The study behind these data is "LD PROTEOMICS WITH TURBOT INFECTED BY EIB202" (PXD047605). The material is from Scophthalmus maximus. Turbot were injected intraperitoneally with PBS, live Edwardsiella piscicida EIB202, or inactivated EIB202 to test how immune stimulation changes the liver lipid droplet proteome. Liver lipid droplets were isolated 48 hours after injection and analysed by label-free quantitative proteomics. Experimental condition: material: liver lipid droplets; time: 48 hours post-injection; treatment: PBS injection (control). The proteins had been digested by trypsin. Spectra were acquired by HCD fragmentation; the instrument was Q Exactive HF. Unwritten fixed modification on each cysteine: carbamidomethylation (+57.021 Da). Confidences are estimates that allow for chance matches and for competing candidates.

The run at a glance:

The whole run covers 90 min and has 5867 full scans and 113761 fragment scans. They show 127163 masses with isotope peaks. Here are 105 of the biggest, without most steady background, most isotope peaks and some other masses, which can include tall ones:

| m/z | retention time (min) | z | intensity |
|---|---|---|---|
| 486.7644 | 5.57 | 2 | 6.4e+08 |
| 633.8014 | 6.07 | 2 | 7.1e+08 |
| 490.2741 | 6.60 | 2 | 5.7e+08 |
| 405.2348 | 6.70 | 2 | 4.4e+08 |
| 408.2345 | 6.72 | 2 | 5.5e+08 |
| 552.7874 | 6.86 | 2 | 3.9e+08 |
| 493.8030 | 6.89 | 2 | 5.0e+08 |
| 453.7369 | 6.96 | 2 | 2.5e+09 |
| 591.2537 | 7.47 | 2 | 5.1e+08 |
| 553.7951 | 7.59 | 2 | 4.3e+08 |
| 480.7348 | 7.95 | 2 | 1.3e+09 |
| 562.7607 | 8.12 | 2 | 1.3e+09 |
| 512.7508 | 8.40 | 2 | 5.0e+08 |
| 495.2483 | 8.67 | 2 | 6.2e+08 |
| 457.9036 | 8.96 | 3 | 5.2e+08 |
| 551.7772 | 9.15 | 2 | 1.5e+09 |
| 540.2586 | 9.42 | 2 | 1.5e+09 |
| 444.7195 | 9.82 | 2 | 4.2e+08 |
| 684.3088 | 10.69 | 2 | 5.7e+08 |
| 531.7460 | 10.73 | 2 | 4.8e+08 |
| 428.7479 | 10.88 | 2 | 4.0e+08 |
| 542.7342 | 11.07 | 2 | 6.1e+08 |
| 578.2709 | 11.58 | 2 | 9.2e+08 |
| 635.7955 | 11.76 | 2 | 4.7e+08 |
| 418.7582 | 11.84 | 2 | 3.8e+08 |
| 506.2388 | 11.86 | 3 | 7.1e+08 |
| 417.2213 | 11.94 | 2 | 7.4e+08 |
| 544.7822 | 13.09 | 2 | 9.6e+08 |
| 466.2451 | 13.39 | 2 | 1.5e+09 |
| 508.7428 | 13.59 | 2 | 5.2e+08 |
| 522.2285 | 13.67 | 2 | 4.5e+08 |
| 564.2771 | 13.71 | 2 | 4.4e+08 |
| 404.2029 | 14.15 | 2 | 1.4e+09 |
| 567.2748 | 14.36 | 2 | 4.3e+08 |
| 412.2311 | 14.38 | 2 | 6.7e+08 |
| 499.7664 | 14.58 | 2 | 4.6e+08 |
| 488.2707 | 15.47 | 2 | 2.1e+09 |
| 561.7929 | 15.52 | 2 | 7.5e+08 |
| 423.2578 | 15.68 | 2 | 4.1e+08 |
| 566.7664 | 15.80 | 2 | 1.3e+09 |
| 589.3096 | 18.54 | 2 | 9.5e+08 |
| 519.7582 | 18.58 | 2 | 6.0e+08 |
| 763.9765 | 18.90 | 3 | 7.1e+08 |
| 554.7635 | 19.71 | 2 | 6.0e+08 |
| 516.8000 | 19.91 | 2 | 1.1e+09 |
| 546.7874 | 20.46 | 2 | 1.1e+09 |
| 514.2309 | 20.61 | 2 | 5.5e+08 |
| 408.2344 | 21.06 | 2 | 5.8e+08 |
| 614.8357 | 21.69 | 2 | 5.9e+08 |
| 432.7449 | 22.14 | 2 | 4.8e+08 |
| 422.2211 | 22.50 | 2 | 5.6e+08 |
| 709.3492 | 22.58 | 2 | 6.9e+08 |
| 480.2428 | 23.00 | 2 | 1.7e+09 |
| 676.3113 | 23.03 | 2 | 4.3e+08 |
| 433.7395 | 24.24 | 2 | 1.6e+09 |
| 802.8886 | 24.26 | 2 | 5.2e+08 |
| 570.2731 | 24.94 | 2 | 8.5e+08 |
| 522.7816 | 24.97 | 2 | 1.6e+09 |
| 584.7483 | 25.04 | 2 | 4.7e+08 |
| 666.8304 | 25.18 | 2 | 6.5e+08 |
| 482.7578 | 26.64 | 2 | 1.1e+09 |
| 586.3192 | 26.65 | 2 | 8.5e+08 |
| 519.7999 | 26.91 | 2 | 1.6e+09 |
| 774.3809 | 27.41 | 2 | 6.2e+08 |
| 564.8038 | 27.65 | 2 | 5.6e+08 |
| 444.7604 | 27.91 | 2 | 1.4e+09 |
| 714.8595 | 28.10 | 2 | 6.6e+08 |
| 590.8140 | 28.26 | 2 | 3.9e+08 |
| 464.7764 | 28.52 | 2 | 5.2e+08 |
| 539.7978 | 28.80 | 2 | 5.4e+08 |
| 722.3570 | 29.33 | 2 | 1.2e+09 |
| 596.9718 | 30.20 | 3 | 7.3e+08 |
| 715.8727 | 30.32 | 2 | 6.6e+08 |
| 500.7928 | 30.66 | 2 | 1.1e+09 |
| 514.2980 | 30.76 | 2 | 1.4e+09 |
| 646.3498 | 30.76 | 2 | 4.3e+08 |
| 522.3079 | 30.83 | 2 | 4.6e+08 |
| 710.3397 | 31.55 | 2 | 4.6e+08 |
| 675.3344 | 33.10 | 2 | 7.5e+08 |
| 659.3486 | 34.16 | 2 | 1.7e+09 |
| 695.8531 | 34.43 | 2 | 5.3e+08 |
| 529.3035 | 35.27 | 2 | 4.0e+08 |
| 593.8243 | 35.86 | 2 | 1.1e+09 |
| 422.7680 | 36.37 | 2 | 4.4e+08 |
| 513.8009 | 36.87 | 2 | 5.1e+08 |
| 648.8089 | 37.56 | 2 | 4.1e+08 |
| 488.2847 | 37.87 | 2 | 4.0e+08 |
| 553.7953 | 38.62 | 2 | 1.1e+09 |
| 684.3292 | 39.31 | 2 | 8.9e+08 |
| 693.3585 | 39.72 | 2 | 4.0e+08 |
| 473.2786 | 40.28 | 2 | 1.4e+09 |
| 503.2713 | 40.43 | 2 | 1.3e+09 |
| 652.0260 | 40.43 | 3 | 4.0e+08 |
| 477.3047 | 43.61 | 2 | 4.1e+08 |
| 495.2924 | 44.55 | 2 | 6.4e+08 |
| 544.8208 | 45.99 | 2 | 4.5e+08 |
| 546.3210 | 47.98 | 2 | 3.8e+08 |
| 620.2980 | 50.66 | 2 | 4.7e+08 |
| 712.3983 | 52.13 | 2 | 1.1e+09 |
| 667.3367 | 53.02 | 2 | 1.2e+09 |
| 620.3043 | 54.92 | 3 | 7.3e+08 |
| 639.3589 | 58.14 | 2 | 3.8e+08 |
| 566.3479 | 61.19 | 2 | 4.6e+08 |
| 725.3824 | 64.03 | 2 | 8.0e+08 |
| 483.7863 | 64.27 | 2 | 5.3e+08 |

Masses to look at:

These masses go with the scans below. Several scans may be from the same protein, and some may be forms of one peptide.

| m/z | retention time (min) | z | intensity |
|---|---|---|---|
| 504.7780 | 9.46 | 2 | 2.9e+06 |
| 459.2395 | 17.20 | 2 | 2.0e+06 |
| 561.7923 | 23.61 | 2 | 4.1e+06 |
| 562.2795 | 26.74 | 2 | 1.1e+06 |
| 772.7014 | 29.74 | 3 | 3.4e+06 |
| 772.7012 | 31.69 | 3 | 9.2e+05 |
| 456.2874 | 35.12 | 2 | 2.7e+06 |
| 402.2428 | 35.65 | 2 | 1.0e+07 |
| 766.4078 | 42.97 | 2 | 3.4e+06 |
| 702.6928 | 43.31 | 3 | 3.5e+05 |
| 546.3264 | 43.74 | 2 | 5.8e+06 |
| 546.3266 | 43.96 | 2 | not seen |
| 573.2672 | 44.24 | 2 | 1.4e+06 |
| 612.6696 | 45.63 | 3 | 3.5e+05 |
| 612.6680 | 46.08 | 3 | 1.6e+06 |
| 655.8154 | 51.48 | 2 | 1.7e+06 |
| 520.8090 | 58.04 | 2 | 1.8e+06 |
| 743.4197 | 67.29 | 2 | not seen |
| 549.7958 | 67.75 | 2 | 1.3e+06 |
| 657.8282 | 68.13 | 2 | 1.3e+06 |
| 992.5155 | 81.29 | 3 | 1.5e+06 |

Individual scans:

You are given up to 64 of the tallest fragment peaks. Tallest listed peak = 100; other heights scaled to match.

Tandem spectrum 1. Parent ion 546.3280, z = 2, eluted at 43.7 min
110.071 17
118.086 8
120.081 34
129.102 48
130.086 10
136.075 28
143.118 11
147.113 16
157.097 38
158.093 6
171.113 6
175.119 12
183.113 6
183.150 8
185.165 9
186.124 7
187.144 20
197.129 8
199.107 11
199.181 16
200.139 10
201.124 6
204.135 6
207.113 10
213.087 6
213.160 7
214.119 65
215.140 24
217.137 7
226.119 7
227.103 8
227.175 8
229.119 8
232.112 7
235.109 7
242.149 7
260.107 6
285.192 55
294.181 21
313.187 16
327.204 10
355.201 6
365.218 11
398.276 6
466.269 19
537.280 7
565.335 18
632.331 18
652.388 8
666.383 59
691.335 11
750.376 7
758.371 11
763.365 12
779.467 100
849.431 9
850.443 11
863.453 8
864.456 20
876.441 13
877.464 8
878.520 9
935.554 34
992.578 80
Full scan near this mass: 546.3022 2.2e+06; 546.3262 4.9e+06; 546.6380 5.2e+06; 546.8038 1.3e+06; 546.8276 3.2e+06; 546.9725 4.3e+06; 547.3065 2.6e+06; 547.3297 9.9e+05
Top hit: VGGVLTVTAFK [secure, 99%]
Explained peaks: [(120.081, "Imm-F"), (129.102, "a2"), (130.086, "y1-NH3"), (147.113, "y1"), (157.097, "b2"), (183.113, "internal-TV-H2O"), (185.165, "internal-VL-CO"), (186.124, "a3"), (187.144, "internal-LT-CO"), (197.129, "internal-LT-H2O"), (201.124, "internal-TV"), (213.160, "internal-VL"), (214.119, "b3"), (215.140, "internal-LT"), (285.192, "a4"), (294.181, "y2"), (313.187, "b4"), (327.204, "internal-GGVL"), (365.218, "y3"), (466.269, "y4"), (565.335, "y5"), (666.383, "y6"), (779.467, "y7"), (935.554, "y9"), (992.578, "y10")]

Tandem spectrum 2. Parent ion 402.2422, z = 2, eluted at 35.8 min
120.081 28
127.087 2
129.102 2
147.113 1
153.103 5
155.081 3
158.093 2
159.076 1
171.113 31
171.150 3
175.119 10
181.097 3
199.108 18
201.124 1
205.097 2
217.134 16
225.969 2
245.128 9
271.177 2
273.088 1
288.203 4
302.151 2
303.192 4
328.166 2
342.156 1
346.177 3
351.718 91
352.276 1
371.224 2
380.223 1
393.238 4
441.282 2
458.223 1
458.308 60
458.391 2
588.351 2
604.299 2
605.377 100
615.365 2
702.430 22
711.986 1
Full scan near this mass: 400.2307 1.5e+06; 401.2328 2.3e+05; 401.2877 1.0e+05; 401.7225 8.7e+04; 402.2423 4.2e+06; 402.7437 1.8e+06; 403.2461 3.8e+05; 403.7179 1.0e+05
Top hit: TPFGLIR [probable, 95%]
Explained peaks: [(120.081, "Imm-F"), (158.093, "y1-NH3"), (171.113, "a2"), (175.119, "y1"), (181.097, "b2-H2O"), (199.108, "b2"), (205.097, "internal-FG"), (217.134, "internal-PF-CO"), (245.128, "internal-PF"), (271.177, "y2-NH3"), (288.203, "y2"), (302.151, "internal-PFG"), (303.192, "y5 2+"), (328.166, "b3-H2O"), (346.177, "b3"), (351.718, "y6 2+"), (393.238, "precursor-H2O 2+"), (441.282, "y4-NH3"), (458.308, "y4"), (588.351, "y5-NH3"), (605.377, "y5"), (702.430, "y6")]

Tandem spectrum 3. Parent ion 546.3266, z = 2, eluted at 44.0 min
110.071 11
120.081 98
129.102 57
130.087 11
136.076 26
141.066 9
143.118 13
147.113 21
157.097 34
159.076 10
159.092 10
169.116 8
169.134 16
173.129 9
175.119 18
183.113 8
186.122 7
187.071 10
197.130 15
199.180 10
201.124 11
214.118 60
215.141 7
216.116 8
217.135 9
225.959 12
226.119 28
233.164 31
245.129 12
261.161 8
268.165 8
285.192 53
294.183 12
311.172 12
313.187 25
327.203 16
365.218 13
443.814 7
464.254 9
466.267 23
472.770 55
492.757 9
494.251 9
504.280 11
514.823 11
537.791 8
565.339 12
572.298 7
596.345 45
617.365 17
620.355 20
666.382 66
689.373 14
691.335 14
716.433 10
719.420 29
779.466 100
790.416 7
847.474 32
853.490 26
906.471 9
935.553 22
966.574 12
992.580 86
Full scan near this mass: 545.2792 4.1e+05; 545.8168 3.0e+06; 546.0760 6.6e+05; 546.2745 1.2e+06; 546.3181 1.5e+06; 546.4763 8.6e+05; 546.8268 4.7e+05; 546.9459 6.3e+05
The same precursor as scan 1 and at about the same time. Shared peaks include scan 1's y2, y3, y4, y5, y6, y7, y9 and y10.
Top hit: VGGVLTVTAFK [secure, 99%]
Explained peaks: [(120.081, "Imm-F"), (129.102, "a2"), (130.087, "y1-NH3"), (147.113, "y1"), (157.097, "b2"), (173.129, "internal-TV-CO"), (183.113, "internal-TV-H2O"), (186.122, "a3"), (197.130, "internal-LT-H2O"), (201.124, "internal-TV"), (214.118, "b3"), (215.141, "internal-LT"), (285.192, "a4"), (294.183, "y2"), (313.187, "b4"), (327.203, "internal-GGVL"), (365.218, "y3"), (466.267, "y4"), (565.339, "y5"), (666.382, "y6"), (779.466, "y7"), (935.553, "y9"), (992.580, "y10")]

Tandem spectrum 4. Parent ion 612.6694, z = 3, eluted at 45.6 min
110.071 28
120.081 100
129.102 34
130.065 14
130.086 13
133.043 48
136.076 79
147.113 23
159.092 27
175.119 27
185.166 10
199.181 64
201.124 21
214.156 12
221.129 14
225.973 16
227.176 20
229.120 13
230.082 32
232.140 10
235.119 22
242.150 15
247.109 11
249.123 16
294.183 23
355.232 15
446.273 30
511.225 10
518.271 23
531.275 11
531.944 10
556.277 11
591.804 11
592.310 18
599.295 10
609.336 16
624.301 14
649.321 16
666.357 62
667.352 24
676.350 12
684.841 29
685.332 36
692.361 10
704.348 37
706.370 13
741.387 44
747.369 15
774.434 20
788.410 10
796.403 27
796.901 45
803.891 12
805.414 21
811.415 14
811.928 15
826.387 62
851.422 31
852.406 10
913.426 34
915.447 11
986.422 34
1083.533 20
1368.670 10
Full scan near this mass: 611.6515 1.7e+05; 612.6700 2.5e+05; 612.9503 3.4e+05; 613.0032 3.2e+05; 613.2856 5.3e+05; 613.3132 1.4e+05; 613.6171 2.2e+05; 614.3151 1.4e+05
Top hit: IIQLADVN(deam)GHSLEQGLK [probable, 95%]
Explained peaks: [(110.071, "Imm-H"), (129.102, "y1-H2O"), (130.086, "y1-NH3"), (147.113, "y1"), (199.181, "a2"), (227.176, "b2"), (355.232, "b3"), (591.804, "y11 2+"), (649.321, "y12 2+"), (684.841, "y13 2+"), (741.387, "y14 2+"), (774.434, "y7"), (796.403, "y15-H2O 2+"), (796.901, "y15-NH3 2+"), (805.414, "y15 2+"), (1083.533, "y10"), (1368.670, "y13")]

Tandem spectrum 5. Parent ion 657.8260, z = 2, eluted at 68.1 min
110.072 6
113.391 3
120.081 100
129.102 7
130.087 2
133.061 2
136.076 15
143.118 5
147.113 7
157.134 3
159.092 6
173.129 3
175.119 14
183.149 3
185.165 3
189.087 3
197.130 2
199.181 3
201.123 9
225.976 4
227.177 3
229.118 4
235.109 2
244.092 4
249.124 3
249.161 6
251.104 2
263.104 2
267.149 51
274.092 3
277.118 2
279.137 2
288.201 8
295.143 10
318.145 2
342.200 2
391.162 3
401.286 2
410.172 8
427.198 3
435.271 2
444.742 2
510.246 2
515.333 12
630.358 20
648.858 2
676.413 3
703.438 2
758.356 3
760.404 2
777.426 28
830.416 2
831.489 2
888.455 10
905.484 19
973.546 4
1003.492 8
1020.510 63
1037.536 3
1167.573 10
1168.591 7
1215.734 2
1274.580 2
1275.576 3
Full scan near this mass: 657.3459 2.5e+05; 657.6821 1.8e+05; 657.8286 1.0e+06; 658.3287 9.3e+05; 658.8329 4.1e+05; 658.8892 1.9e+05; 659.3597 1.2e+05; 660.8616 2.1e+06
Top hit: FFDQFDNLLR [secure, 99%]
Explained peaks: [(120.081, "Imm-F"), (175.119, "y1"), (199.181, "internal-LL-CO"), (227.177, "internal-LL"), (235.109, "internal-FD-CO"), (244.092, "internal-DQ"), (263.104, "internal-FD"), (267.149, "a2"), (288.201, "y2"), (295.143, "b2"), (391.162, "internal-FDQ"), (401.286, "y3"), (410.172, "b3"), (515.333, "y4"), (630.358, "y5"), (760.404, "y6-NH3"), (777.426, "y6"), (888.455, "y7-NH3"), (905.484, "y7"), (1003.492, "y8-NH3"), (1020.510, "y8"), (1167.573, "y9")]

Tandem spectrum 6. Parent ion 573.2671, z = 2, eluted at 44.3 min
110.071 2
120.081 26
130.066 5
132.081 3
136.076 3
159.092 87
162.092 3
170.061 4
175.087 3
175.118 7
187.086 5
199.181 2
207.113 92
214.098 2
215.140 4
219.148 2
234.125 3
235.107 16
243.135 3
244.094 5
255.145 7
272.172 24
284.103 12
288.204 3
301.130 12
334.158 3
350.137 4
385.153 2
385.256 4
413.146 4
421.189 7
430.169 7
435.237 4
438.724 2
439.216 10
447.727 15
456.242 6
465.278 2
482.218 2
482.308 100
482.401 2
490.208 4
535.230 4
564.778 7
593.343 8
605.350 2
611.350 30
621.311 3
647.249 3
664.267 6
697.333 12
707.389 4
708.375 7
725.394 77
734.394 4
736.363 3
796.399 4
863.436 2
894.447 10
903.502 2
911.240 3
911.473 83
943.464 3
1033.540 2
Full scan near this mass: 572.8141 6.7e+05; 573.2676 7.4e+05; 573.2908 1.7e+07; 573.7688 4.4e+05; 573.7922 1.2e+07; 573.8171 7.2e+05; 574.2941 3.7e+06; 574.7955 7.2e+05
Top hit: SDFVFDYPR [favoured, 80%]
Explained peaks: [(120.081, "Imm-F"), (136.076, "Imm-Y"), (175.118, "y1"), (255.145, "y2-NH3"), (272.172, "y2"), (350.137, "b3"), (435.237, "y3"), (697.333, "y5"), (796.399, "y6"), (943.464, "y7")]

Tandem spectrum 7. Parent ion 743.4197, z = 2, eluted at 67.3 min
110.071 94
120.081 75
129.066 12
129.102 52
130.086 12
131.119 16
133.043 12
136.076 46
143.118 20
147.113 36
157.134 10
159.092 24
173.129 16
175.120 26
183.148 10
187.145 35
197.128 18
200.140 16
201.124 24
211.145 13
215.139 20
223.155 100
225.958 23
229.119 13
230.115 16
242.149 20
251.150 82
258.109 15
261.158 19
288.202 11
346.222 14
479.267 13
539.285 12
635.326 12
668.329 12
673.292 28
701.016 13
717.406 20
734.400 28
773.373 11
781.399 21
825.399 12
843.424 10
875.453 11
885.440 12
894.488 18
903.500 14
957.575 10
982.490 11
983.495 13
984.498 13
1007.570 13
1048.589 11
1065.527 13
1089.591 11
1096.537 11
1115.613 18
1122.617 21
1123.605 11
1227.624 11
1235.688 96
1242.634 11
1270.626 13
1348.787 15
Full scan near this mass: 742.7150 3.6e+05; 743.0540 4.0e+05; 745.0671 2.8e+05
Top hit: HILDLLIETYGAK [secure, 99%]
Explained peaks: [(110.071, "Imm-H"), (129.066, "internal-GA"), (129.102, "y1-H2O"), (130.086, "y1-NH3"), (136.076, "Imm-Y"), (147.113, "y1"), (200.140, "y2-H2O"), (201.124, "y2-NH3"), (223.155, "a2"), (229.119, "internal-LD"), (251.150, "b2"), (346.222, "b3-H2O"), (479.267, "b4"), (539.285, "y5"), (668.329, "y6"), (734.400, "precursor-H2O 2+"), (781.399, "y7"), (894.488, "y8"), (1007.570, "y9"), (1048.589, "b9"), (1122.617, "y10"), (1235.688, "y11"), (1348.787, "y12")]

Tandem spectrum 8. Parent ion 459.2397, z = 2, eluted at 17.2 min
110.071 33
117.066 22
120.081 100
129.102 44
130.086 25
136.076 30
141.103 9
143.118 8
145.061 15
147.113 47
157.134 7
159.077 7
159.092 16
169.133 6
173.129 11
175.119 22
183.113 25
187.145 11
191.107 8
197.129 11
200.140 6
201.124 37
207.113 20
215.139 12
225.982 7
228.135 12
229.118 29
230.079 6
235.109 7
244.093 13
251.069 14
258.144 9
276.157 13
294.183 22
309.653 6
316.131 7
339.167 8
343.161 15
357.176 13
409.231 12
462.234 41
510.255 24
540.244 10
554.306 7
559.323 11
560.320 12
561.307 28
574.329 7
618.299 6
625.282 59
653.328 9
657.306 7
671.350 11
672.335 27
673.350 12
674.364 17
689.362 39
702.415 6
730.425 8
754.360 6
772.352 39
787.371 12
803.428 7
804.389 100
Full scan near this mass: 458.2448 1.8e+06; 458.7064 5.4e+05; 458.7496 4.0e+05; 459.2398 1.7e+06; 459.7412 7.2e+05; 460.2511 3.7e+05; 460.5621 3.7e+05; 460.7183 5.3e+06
Top hit: unassigned

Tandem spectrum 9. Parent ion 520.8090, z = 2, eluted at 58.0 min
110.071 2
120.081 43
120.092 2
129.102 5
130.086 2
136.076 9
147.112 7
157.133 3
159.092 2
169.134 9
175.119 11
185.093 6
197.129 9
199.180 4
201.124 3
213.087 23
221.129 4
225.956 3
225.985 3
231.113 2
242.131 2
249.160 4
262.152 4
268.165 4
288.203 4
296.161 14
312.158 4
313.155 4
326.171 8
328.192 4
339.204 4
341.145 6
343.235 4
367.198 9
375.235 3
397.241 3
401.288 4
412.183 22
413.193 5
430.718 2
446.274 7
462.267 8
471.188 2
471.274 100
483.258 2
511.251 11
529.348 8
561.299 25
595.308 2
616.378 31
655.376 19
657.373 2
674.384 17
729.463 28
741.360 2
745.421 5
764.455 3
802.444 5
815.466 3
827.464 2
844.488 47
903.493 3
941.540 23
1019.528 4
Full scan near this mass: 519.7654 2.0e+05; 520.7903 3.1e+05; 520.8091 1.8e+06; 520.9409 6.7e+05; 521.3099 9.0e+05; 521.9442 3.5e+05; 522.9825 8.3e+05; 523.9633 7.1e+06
Top hit: VPDLSQLLR [secure, 99%]
Explained peaks: [(169.134, "a2"), (175.119, "y1"), (185.093, "internal-PD-CO"), (197.129, "b2"), (201.124, "internal-LS"), (213.087, "internal-PD"), (288.203, "y2"), (312.158, "b3"), (326.171, "internal-PDL"), (401.288, "y3"), (462.267, "y8-H2O 2+"), (471.274, "y8 2+"), (529.348, "y4"), (616.378, "y5"), (729.463, "y6"), (827.464, "y7-NH3"), (844.488, "y7"), (941.540, "y8")]

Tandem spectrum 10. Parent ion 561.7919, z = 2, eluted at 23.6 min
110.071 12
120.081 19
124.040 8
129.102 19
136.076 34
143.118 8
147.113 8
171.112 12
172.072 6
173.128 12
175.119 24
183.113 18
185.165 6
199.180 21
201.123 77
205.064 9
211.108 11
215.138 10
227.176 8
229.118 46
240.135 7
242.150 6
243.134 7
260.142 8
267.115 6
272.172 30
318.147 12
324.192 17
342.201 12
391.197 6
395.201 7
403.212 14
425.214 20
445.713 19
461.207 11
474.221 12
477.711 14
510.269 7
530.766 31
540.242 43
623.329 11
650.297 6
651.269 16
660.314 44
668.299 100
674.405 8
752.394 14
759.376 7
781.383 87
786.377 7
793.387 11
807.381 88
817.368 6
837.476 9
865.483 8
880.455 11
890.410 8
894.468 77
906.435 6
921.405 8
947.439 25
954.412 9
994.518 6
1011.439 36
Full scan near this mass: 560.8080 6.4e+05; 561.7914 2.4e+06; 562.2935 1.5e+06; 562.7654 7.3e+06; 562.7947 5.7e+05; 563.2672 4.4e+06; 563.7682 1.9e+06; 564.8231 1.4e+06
Top hit: EVLLQDSYR [secure, 99%]
Explained peaks: [(136.076, "Imm-Y"), (175.119, "y1"), (199.180, "internal-LL-CO"), (201.123, "a2"), (211.108, "b2-H2O"), (227.176, "internal-LL"), (229.118, "b2"), (242.150, "internal-LQ"), (324.192, "b3-H2O"), (342.201, "b3"), (391.197, "y6 2+"), (425.214, "y3"), (540.242, "y4"), (651.269, "y5-NH3"), (668.299, "y5"), (781.383, "y6"), (894.468, "y7")]
Probable co-eluting peptide: LGM(ox)FEQMPR, 2+, precursor 562.76. Ions: b2 171.112, y2 272.172, b3 318.147, y3 403.212, y5 660.314, y6 807.381, y7 954.412, y8 1011.439

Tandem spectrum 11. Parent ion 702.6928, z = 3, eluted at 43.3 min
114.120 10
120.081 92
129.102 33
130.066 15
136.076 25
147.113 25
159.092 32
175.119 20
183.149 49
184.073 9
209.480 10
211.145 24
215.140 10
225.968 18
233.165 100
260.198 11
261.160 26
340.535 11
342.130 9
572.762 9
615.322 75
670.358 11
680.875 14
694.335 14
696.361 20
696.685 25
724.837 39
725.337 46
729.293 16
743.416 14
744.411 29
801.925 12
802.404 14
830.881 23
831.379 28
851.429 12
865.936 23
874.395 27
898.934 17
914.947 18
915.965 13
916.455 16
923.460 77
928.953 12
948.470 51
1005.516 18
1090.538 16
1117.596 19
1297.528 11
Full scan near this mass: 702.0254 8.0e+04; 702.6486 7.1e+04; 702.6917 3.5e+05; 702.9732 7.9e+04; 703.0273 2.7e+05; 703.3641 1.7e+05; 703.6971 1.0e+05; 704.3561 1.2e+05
Top hit: not identified

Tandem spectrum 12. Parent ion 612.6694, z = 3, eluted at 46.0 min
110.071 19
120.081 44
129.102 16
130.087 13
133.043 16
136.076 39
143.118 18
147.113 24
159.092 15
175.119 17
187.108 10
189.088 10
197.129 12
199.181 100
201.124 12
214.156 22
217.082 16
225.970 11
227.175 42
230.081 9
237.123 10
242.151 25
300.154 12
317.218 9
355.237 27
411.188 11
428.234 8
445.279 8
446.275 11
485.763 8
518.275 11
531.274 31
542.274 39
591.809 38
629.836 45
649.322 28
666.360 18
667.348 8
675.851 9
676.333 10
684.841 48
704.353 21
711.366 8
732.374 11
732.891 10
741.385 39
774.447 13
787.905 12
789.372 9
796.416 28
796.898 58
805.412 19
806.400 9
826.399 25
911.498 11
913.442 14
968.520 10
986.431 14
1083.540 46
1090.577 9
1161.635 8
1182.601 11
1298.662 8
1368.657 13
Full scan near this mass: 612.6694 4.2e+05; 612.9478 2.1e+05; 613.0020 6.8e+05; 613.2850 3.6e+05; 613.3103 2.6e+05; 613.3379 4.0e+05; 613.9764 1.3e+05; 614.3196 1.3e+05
The same precursor as scan 4 and at about the same time. The peaks in common include scan 4's b3, y1, y10, y11 2+, y12 2+, y13 2+, y14 2+ and y15 2+.
Top hit: IIQLADVN(deam)GHSLEQGLK [secure, 99%]
Explained peaks: [(110.071, "Imm-H"), (129.102, "y1-H2O"), (130.087, "y1-NH3"), (147.113, "y1"), (199.181, "a2"), (201.124, "internal-SL"), (214.156, "internal-IQ-CO"), (227.175, "b2"), (242.151, "internal-IQ"), (300.154, "internal-LAD"), (317.218, "y3"), (355.237, "b3"), (445.279, "y4"), (542.274, "y10 2+"), (591.809, "y11 2+"), (649.322, "y12 2+"), (676.333, "y13-NH3 2+"), (684.841, "y13 2+"), (732.374, "y14-H2O 2+"), (741.385, "y14 2+"), (796.416, "y15-H2O 2+"), (796.898, "y15-NH3 2+"), (805.412, "y15 2+"), (911.498, "y8"), (968.520, "y9"), (1083.540, "y10"), (1182.601, "y11")]

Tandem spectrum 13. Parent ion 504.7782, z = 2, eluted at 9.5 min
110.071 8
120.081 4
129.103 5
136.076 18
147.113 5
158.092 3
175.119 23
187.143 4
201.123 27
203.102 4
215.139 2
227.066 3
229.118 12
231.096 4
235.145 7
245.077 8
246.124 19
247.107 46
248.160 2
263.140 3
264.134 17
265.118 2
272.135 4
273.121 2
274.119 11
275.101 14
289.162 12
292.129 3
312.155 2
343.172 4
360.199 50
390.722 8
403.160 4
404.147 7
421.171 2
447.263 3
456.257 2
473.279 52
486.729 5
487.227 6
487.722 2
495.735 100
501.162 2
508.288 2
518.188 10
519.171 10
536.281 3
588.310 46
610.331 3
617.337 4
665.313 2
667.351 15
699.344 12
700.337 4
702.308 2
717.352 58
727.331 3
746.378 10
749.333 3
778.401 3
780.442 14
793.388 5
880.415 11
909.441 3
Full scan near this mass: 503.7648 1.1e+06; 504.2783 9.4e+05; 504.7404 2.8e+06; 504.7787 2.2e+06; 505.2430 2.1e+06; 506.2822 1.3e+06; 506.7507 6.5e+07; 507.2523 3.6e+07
Top hit: DLLGHPQTK [secure, 99%]
Explained peaks: [(110.071, "Imm-H"), (129.103, "y1-H2O"), (147.113, "y1"), (201.123, "a2"), (229.118, "b2"), (248.160, "y2"), (390.722, "y7 2+"), (447.263, "y8 2+"), (508.288, "a5"), (536.281, "b5"), (610.331, "y5"), (667.351, "y6"), (780.442, "y7")]

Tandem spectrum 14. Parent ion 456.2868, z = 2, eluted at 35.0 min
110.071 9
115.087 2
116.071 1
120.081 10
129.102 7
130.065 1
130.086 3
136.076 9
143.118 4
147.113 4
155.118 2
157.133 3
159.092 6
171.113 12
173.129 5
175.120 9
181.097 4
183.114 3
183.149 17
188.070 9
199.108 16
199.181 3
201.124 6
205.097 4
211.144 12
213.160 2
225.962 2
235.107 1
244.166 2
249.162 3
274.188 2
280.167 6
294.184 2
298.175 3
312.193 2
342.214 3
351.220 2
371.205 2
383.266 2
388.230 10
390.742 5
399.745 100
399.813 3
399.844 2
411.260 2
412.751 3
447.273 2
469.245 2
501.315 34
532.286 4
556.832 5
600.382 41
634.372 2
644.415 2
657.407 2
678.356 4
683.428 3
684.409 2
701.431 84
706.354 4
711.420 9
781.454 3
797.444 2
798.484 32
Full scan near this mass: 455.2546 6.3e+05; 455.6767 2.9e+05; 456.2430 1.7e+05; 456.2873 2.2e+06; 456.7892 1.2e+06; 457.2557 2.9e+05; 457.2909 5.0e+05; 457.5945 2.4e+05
Top hit: LPTVLNVR [secure, 99%]
Explained peaks: [(171.113, "internal-PT-CO"), (173.129, "internal-TV-CO"), (175.120, "y1"), (181.097, "internal-PT-H2O"), (183.114, "internal-TV-H2O"), (183.149, "a2"), (199.108, "internal-PT"), (201.124, "internal-TV"), (211.144, "b2"), (213.160, "internal-VL"), (274.188, "y2"), (280.167, "internal-PTV-H2O"), (294.184, "b3-H2O"), (298.175, "internal-PTV"), (312.193, "b3"), (342.214, "y6-H2O 2+"), (351.220, "y6 2+"), (371.205, "y3-NH3"), (383.266, "a4"), (388.230, "y3"), (390.742, "y7-H2O 2+"), (399.745, "y7 2+"), (411.260, "b4"), (501.315, "y4"), (600.382, "y5"), (684.409, "y6-NH3"), (701.431, "y6"), (781.454, "y7-NH3"), (798.484, "y7")]

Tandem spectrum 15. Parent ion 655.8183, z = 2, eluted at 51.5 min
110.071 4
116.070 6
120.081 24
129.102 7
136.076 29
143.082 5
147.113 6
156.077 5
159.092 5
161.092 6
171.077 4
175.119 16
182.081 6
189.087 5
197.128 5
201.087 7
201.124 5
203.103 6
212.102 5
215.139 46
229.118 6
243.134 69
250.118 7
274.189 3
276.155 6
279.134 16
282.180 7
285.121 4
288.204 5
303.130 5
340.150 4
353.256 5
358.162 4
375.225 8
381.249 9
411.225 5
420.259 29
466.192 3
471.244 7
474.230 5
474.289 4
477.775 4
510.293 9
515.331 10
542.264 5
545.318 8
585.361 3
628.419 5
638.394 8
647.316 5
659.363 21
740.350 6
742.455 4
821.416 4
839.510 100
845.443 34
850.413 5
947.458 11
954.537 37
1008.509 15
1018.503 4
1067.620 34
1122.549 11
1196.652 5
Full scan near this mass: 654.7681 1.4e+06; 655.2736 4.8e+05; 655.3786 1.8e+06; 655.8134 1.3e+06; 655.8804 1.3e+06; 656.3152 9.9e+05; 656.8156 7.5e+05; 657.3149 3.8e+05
Top hit: STNYWNAWIR [secure, 99%]
Explained peaks: [(136.076, "Imm-Y"), (159.092, "Imm-W"), (161.092, "a2"), (171.077, "b2-H2O"), (175.119, "y1"), (189.087, "b2"), (285.121, "b3-H2O"), (288.204, "y2"), (303.130, "b3"), (466.192, "b4"), (474.289, "y3"), (545.318, "y4"), (659.363, "y5"), (845.443, "y6"), (1008.509, "y7"), (1122.549, "y8")]

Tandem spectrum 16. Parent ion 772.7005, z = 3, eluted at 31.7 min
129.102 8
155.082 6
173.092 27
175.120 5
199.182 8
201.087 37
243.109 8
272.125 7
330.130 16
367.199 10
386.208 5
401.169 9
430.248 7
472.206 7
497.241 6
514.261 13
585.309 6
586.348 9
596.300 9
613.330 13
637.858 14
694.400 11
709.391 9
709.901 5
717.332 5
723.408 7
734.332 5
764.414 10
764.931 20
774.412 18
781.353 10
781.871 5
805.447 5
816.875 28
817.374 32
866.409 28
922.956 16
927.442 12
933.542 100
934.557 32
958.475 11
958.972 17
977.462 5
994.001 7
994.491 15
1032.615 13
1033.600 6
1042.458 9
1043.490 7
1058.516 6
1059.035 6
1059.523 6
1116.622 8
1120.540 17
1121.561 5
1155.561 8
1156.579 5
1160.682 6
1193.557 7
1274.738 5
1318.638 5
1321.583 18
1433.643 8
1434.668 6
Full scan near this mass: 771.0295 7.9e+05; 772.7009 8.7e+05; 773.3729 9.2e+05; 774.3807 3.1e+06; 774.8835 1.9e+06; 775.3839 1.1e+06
Top hit: AEEAALVAQDYLN(deam)GQHTHGYK [secure, 98%]
Explained peaks: [(129.102, "y1-H2O"), (173.092, "a2"), (201.087, "b2"), (272.125, "internal-EAA"), (330.130, "b3"), (367.199, "y3"), (401.169, "b4"), (472.206, "b5"), (717.332, "y12 2+"), (781.353, "y13 2+"), (816.875, "y14 2+"), (817.374, "y14 2+ iso1"), (866.409, "y15 2+"), (922.956, "y16 2+"), (927.442, "y8"), (958.475, "y17 2+"), (958.972, "y17 2+ iso1"), (994.001, "y18 2+"), (1042.458, "y9"), (1058.516, "y19 2+"), (1155.561, "y10"), (1318.638, "y11"), (1433.643, "y12")]

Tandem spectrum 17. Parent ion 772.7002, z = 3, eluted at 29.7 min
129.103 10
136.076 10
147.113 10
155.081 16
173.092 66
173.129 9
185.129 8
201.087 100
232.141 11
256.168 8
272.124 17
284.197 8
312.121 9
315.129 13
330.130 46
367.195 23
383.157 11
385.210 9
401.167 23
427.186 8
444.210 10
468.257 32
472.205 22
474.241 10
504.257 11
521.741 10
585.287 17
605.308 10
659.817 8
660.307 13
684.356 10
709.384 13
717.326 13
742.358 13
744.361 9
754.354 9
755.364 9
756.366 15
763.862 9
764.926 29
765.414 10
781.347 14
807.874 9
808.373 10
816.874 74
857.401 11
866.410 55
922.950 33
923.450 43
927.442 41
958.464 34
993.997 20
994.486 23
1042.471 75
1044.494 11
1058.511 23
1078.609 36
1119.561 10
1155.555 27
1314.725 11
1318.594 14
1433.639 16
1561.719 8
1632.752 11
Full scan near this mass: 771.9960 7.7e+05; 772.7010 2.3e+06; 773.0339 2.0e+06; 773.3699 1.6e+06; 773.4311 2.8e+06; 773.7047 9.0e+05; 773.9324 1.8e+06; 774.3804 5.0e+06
Same precursor as scan 16, but 2 min earlier. Recurring here: scan 16's y12 2+, y13 2+, y14 2+, y15 2+, y16 2+, y17 2+, y18 2+ and y19 2+.
Top hit: AEEAALVAQDYLN(deam)GQHTHGYK [secure, 99%]
Explained peaks: [(129.103, "y1-H2O"), (136.076, "Imm-Y"), (147.113, "y1"), (173.092, "a2"), (185.129, "internal-AL"), (201.087, "b2"), (256.168, "internal-AAL"), (272.124, "internal-EAA"), (284.197, "internal-ALV"), (312.121, "b3-H2O"), (315.129, "internal-AQD"), (330.130, "b3"), (367.195, "y3"), (383.157, "b4-H2O"), (385.210, "internal-EAAL"), (401.167, "b4"), (444.210, "a5"), (472.205, "b5"), (504.257, "y4"), (521.741, "y9 2+"), (585.287, "b6"), (605.308, "y5"), (659.817, "y11 2+"), (684.356, "b7"), (717.326, "y12 2+"), (742.358, "y6"), (781.347, "y13 2+"), (807.874, "y14-H2O 2+"), (808.373, "y14-H2O 2+ iso1"), (816.874, "y14 2+"), (857.401, "y15-H2O 2+"), (866.410, "y15 2+"), (922.950, "y16 2+"), (923.450, "y16 2+ iso1"), (927.442, "y8"), (958.464, "y17 2+"), (993.997, "y18 2+"), (1042.471, "y9"), (1058.511, "y19 2+"), (1155.555, "y10"), (1433.639, "y12"), (1561.719, "y13"), (1632.752, "y14")]

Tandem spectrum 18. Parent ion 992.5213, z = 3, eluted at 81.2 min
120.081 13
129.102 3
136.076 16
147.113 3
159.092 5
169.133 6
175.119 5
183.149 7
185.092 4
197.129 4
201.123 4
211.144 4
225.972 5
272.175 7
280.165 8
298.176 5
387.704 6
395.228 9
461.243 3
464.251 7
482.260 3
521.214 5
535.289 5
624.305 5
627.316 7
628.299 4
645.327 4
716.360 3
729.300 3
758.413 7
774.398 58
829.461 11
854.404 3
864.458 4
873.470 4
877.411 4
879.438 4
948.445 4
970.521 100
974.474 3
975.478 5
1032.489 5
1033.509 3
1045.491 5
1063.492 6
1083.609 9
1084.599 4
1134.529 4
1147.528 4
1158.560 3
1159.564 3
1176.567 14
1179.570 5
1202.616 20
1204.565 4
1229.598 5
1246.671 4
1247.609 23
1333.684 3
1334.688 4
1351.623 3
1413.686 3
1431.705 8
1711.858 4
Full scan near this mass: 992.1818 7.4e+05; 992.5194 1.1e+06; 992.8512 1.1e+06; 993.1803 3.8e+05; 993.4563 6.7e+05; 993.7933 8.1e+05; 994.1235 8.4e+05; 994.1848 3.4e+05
Top hit: WITSGDGQFALAPSPISYIPVPGSGLTDK picked at isotope +1 [probable, 90%]
Explained peaks: [(120.081, "Imm-F"), (129.102, "y1-H2O"), (136.076, "Imm-Y"), (147.113, "y1"), (159.092, "Imm-W"), (169.133, "internal-PV-CO"), (183.149, "internal-PI-CO"), (185.092, "internal-PS"), (197.129, "internal-PV"), (201.123, "internal-IS"), (211.144, "internal-PI"), (272.175, "a2"), (280.165, "internal-SPI-H2O"), (298.176, "internal-SPI"), (387.704, "y8 2+"), (395.228, "internal-PSPI"), (461.243, "internal-PISY"), (482.260, "internal-PSPIS"), (645.327, "internal-PSPISY"), (774.398, "y8"), (864.458, "y17 2+"), (873.470, "y9"), (970.521, "y10"), (1045.491, "b10-H2O"), (1063.492, "b10"), (1083.609, "y11"), (1158.560, "b11-H2O"), (1159.564, "b11-H2O iso1"), (1176.567, "b11"), (1229.598, "b12-H2O"), (1246.671, "y12"), (1247.609, "b12"), (1333.684, "y13"), (1334.688, "y13 iso1"), (1413.686, "b14-H2O"), (1431.705, "b14"), (1711.858, "b17-NH3")]

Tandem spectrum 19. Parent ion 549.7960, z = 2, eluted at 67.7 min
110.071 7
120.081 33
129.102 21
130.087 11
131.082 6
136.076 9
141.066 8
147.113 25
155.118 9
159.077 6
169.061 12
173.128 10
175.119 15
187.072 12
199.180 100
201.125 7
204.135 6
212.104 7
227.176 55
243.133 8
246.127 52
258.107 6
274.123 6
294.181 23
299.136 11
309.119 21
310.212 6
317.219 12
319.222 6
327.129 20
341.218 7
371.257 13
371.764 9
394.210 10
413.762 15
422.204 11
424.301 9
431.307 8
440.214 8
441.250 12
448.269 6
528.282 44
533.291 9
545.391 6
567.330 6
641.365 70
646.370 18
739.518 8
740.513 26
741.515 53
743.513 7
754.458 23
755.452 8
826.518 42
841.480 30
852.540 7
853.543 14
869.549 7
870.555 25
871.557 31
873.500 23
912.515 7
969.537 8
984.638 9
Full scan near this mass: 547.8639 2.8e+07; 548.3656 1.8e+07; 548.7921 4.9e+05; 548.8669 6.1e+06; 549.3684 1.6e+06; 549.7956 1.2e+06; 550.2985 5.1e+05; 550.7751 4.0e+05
Top hit: EGASLLSFFK [secure, 99%]
Explained peaks: [(120.081, "Imm-F"), (129.102, "y1-H2O"), (130.087, "y1-NH3"), (147.113, "y1"), (159.077, "a2"), (169.061, "b2-H2O"), (187.072, "b2"), (258.107, "b3"), (294.181, "y2"), (327.129, "b4-H2O"), (440.214, "b5-H2O"), (441.250, "y3"), (528.282, "y4"), (641.365, "y5"), (754.458, "y6"), (841.480, "y7"), (912.515, "y8"), (969.537, "y9")]

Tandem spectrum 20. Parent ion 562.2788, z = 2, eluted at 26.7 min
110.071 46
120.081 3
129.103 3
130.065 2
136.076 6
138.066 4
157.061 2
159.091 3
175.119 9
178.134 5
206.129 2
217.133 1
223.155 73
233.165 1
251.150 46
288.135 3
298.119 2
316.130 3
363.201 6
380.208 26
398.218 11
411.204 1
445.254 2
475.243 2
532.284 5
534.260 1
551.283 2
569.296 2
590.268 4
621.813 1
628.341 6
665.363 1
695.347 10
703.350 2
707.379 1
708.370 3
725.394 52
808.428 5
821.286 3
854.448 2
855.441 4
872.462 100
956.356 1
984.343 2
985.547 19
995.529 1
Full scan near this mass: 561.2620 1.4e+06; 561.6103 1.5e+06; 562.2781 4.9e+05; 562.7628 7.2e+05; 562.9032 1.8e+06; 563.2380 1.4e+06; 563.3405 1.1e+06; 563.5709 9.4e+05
Top hit: EWIYSAAGAR [probable, 90%]
Explained peaks: [(136.076, "Imm-Y"), (159.091, "Imm-W"), (175.119, "y1"), (288.135, "a2"), (298.119, "b2-H2O"), (316.130, "b2"), (411.204, "b3-H2O"), (445.254, "y5"), (532.284, "y6"), (695.347, "y7"), (808.428, "y8")]

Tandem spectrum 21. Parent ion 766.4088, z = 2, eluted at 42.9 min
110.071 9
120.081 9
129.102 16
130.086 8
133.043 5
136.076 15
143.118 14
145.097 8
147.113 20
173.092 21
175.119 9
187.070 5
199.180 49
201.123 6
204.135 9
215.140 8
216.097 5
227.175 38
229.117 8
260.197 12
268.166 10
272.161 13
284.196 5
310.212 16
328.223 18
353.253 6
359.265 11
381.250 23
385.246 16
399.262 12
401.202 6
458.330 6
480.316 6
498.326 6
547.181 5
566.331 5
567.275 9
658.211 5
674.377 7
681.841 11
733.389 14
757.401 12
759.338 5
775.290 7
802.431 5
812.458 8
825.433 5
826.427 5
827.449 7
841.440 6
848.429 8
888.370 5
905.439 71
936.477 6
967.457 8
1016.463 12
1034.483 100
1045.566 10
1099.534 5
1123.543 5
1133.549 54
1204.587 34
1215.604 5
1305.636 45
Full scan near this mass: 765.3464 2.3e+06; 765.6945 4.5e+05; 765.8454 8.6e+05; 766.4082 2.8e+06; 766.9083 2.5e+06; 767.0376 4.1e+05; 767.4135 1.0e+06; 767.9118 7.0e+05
Top hit: LLTAVEGDCDVVLK [secure, 99%]
Explained peaks: [(129.102, "y1-H2O"), (130.086, "y1-NH3"), (133.043, "Imm-C(cam)"), (145.097, "internal-TA-CO"), (147.113, "y1"), (173.092, "internal-TA"), (187.070, "internal-EG"), (199.180, "a2"), (201.123, "internal-VE-CO"), (215.140, "internal-LT"), (227.175, "b2"), (229.117, "internal-VE"), (260.197, "y2"), (272.161, "internal-TAV"), (310.212, "b3-H2O"), (328.223, "b3"), (359.265, "y3"), (381.250, "b4-H2O"), (385.246, "internal-LTAV"), (399.262, "b4"), (401.202, "internal-TAVE"), (458.330, "y4"), (480.316, "b5-H2O"), (498.326, "b5"), (567.275, "y10 2+"), (733.389, "y6"), (757.401, "precursor-H2O 2+"), (905.439, "y8"), (1016.463, "y9-H2O"), (1034.483, "y9"), (1133.549, "y10"), (1204.587, "y11"), (1305.636, "y12")]

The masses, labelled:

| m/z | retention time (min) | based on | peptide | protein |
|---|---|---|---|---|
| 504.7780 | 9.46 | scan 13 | DLLGHPQTK | Uncharacterized protein (A0A6A4T0W7) |
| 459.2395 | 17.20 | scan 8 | not assigned | - |
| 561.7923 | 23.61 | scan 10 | EVLLQDSYR | Uncharacterized protein (A0A6A4T0W7) |
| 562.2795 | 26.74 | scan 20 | EWIYSAAGAR | Putative ankyrin repeat domain-containing protein SOWAHC-like (A0A2U9C242) |
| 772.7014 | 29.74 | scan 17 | AEEAALVAQDYLN(deam)GQHTHGYK | ahsg2 |
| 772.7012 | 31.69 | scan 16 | AEEAALVAQDYLN(deam)GQHTHGYK | ahsg2 |
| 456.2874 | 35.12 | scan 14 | LPTVLNVR | Uncharacterized protein (A0A6A4T0W7) |
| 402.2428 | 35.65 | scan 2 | TPFGLIR | smdt1b |
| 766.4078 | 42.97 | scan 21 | LLTAVEGDCDVVLK | ahsg2 |
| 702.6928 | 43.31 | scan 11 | not assigned | - |
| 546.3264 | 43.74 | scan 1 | VGGVLTVTAFK | ahsg2 |
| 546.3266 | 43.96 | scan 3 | VGGVLTVTAFK | ahsg2 |
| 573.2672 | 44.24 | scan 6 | SDFVFDYPR (uncertain) | Uncharacterized protein (A0A6A4T0W7), if the peptide is right |
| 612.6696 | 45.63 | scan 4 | IIQLADVN(deam)GHSLEQGLK | Uncharacterized protein (A0A6A4T0W7) |
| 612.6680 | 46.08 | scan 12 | IIQLADVN(deam)GHSLEQGLK | Uncharacterized protein (A0A6A4T0W7) |
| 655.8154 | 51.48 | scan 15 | STNYWNAWIR | Ig-like domain-containing protein (A0A6A4SJ04) |
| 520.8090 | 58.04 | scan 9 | VPDLSQLLR | Putative ankyrin repeat domain-containing protein SOWAHC-like (A0A2U9C242) |
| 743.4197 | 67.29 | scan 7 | HILDLLIETYGAK | Putative ankyrin repeat domain-containing protein SOWAHC-like (A0A2U9C242) |
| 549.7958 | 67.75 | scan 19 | EGASLLSFFK | Uncharacterized protein (A0A6A4T0W7) |
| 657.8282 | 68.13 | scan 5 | FFDQFDNLLR | Uncharacterized protein (A0A6A4T0W7) |
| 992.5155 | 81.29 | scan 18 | WITSGDGQFALAPSPISYIPVPGSGLTDK picked at isotope +1 | Uncharacterized protein (A0A6A4T0W7) |

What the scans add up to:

- Scans 1, 3, 16, 17 and 21: 3 peptides of Cystatin fetuin-A-type domain-containing protein (ahsg2, A0A8D3A912). These scans cover residues 45-65, 114-127 and 129-139 of its 404 residues.
- Scans 4, 5, 10, 12, 13, 14, 18 and 19: 7 peptides of Uncharacterized protein (F2P81_009133, A0A6A4T0W7). These scans cover residues 191-200, 259-295, 452-460, 487-496 and 505-530 of its 619 residues. Scan 6 may belong here too.
- Scans 7, 9 and 20: 3 peptides of Putative ankyrin repeat domain-containing protein SOWAHC-like (SMAX5B_014951, A0A2U9C242). These scans cover residues 177-195 and 253-265 of its 351 residues.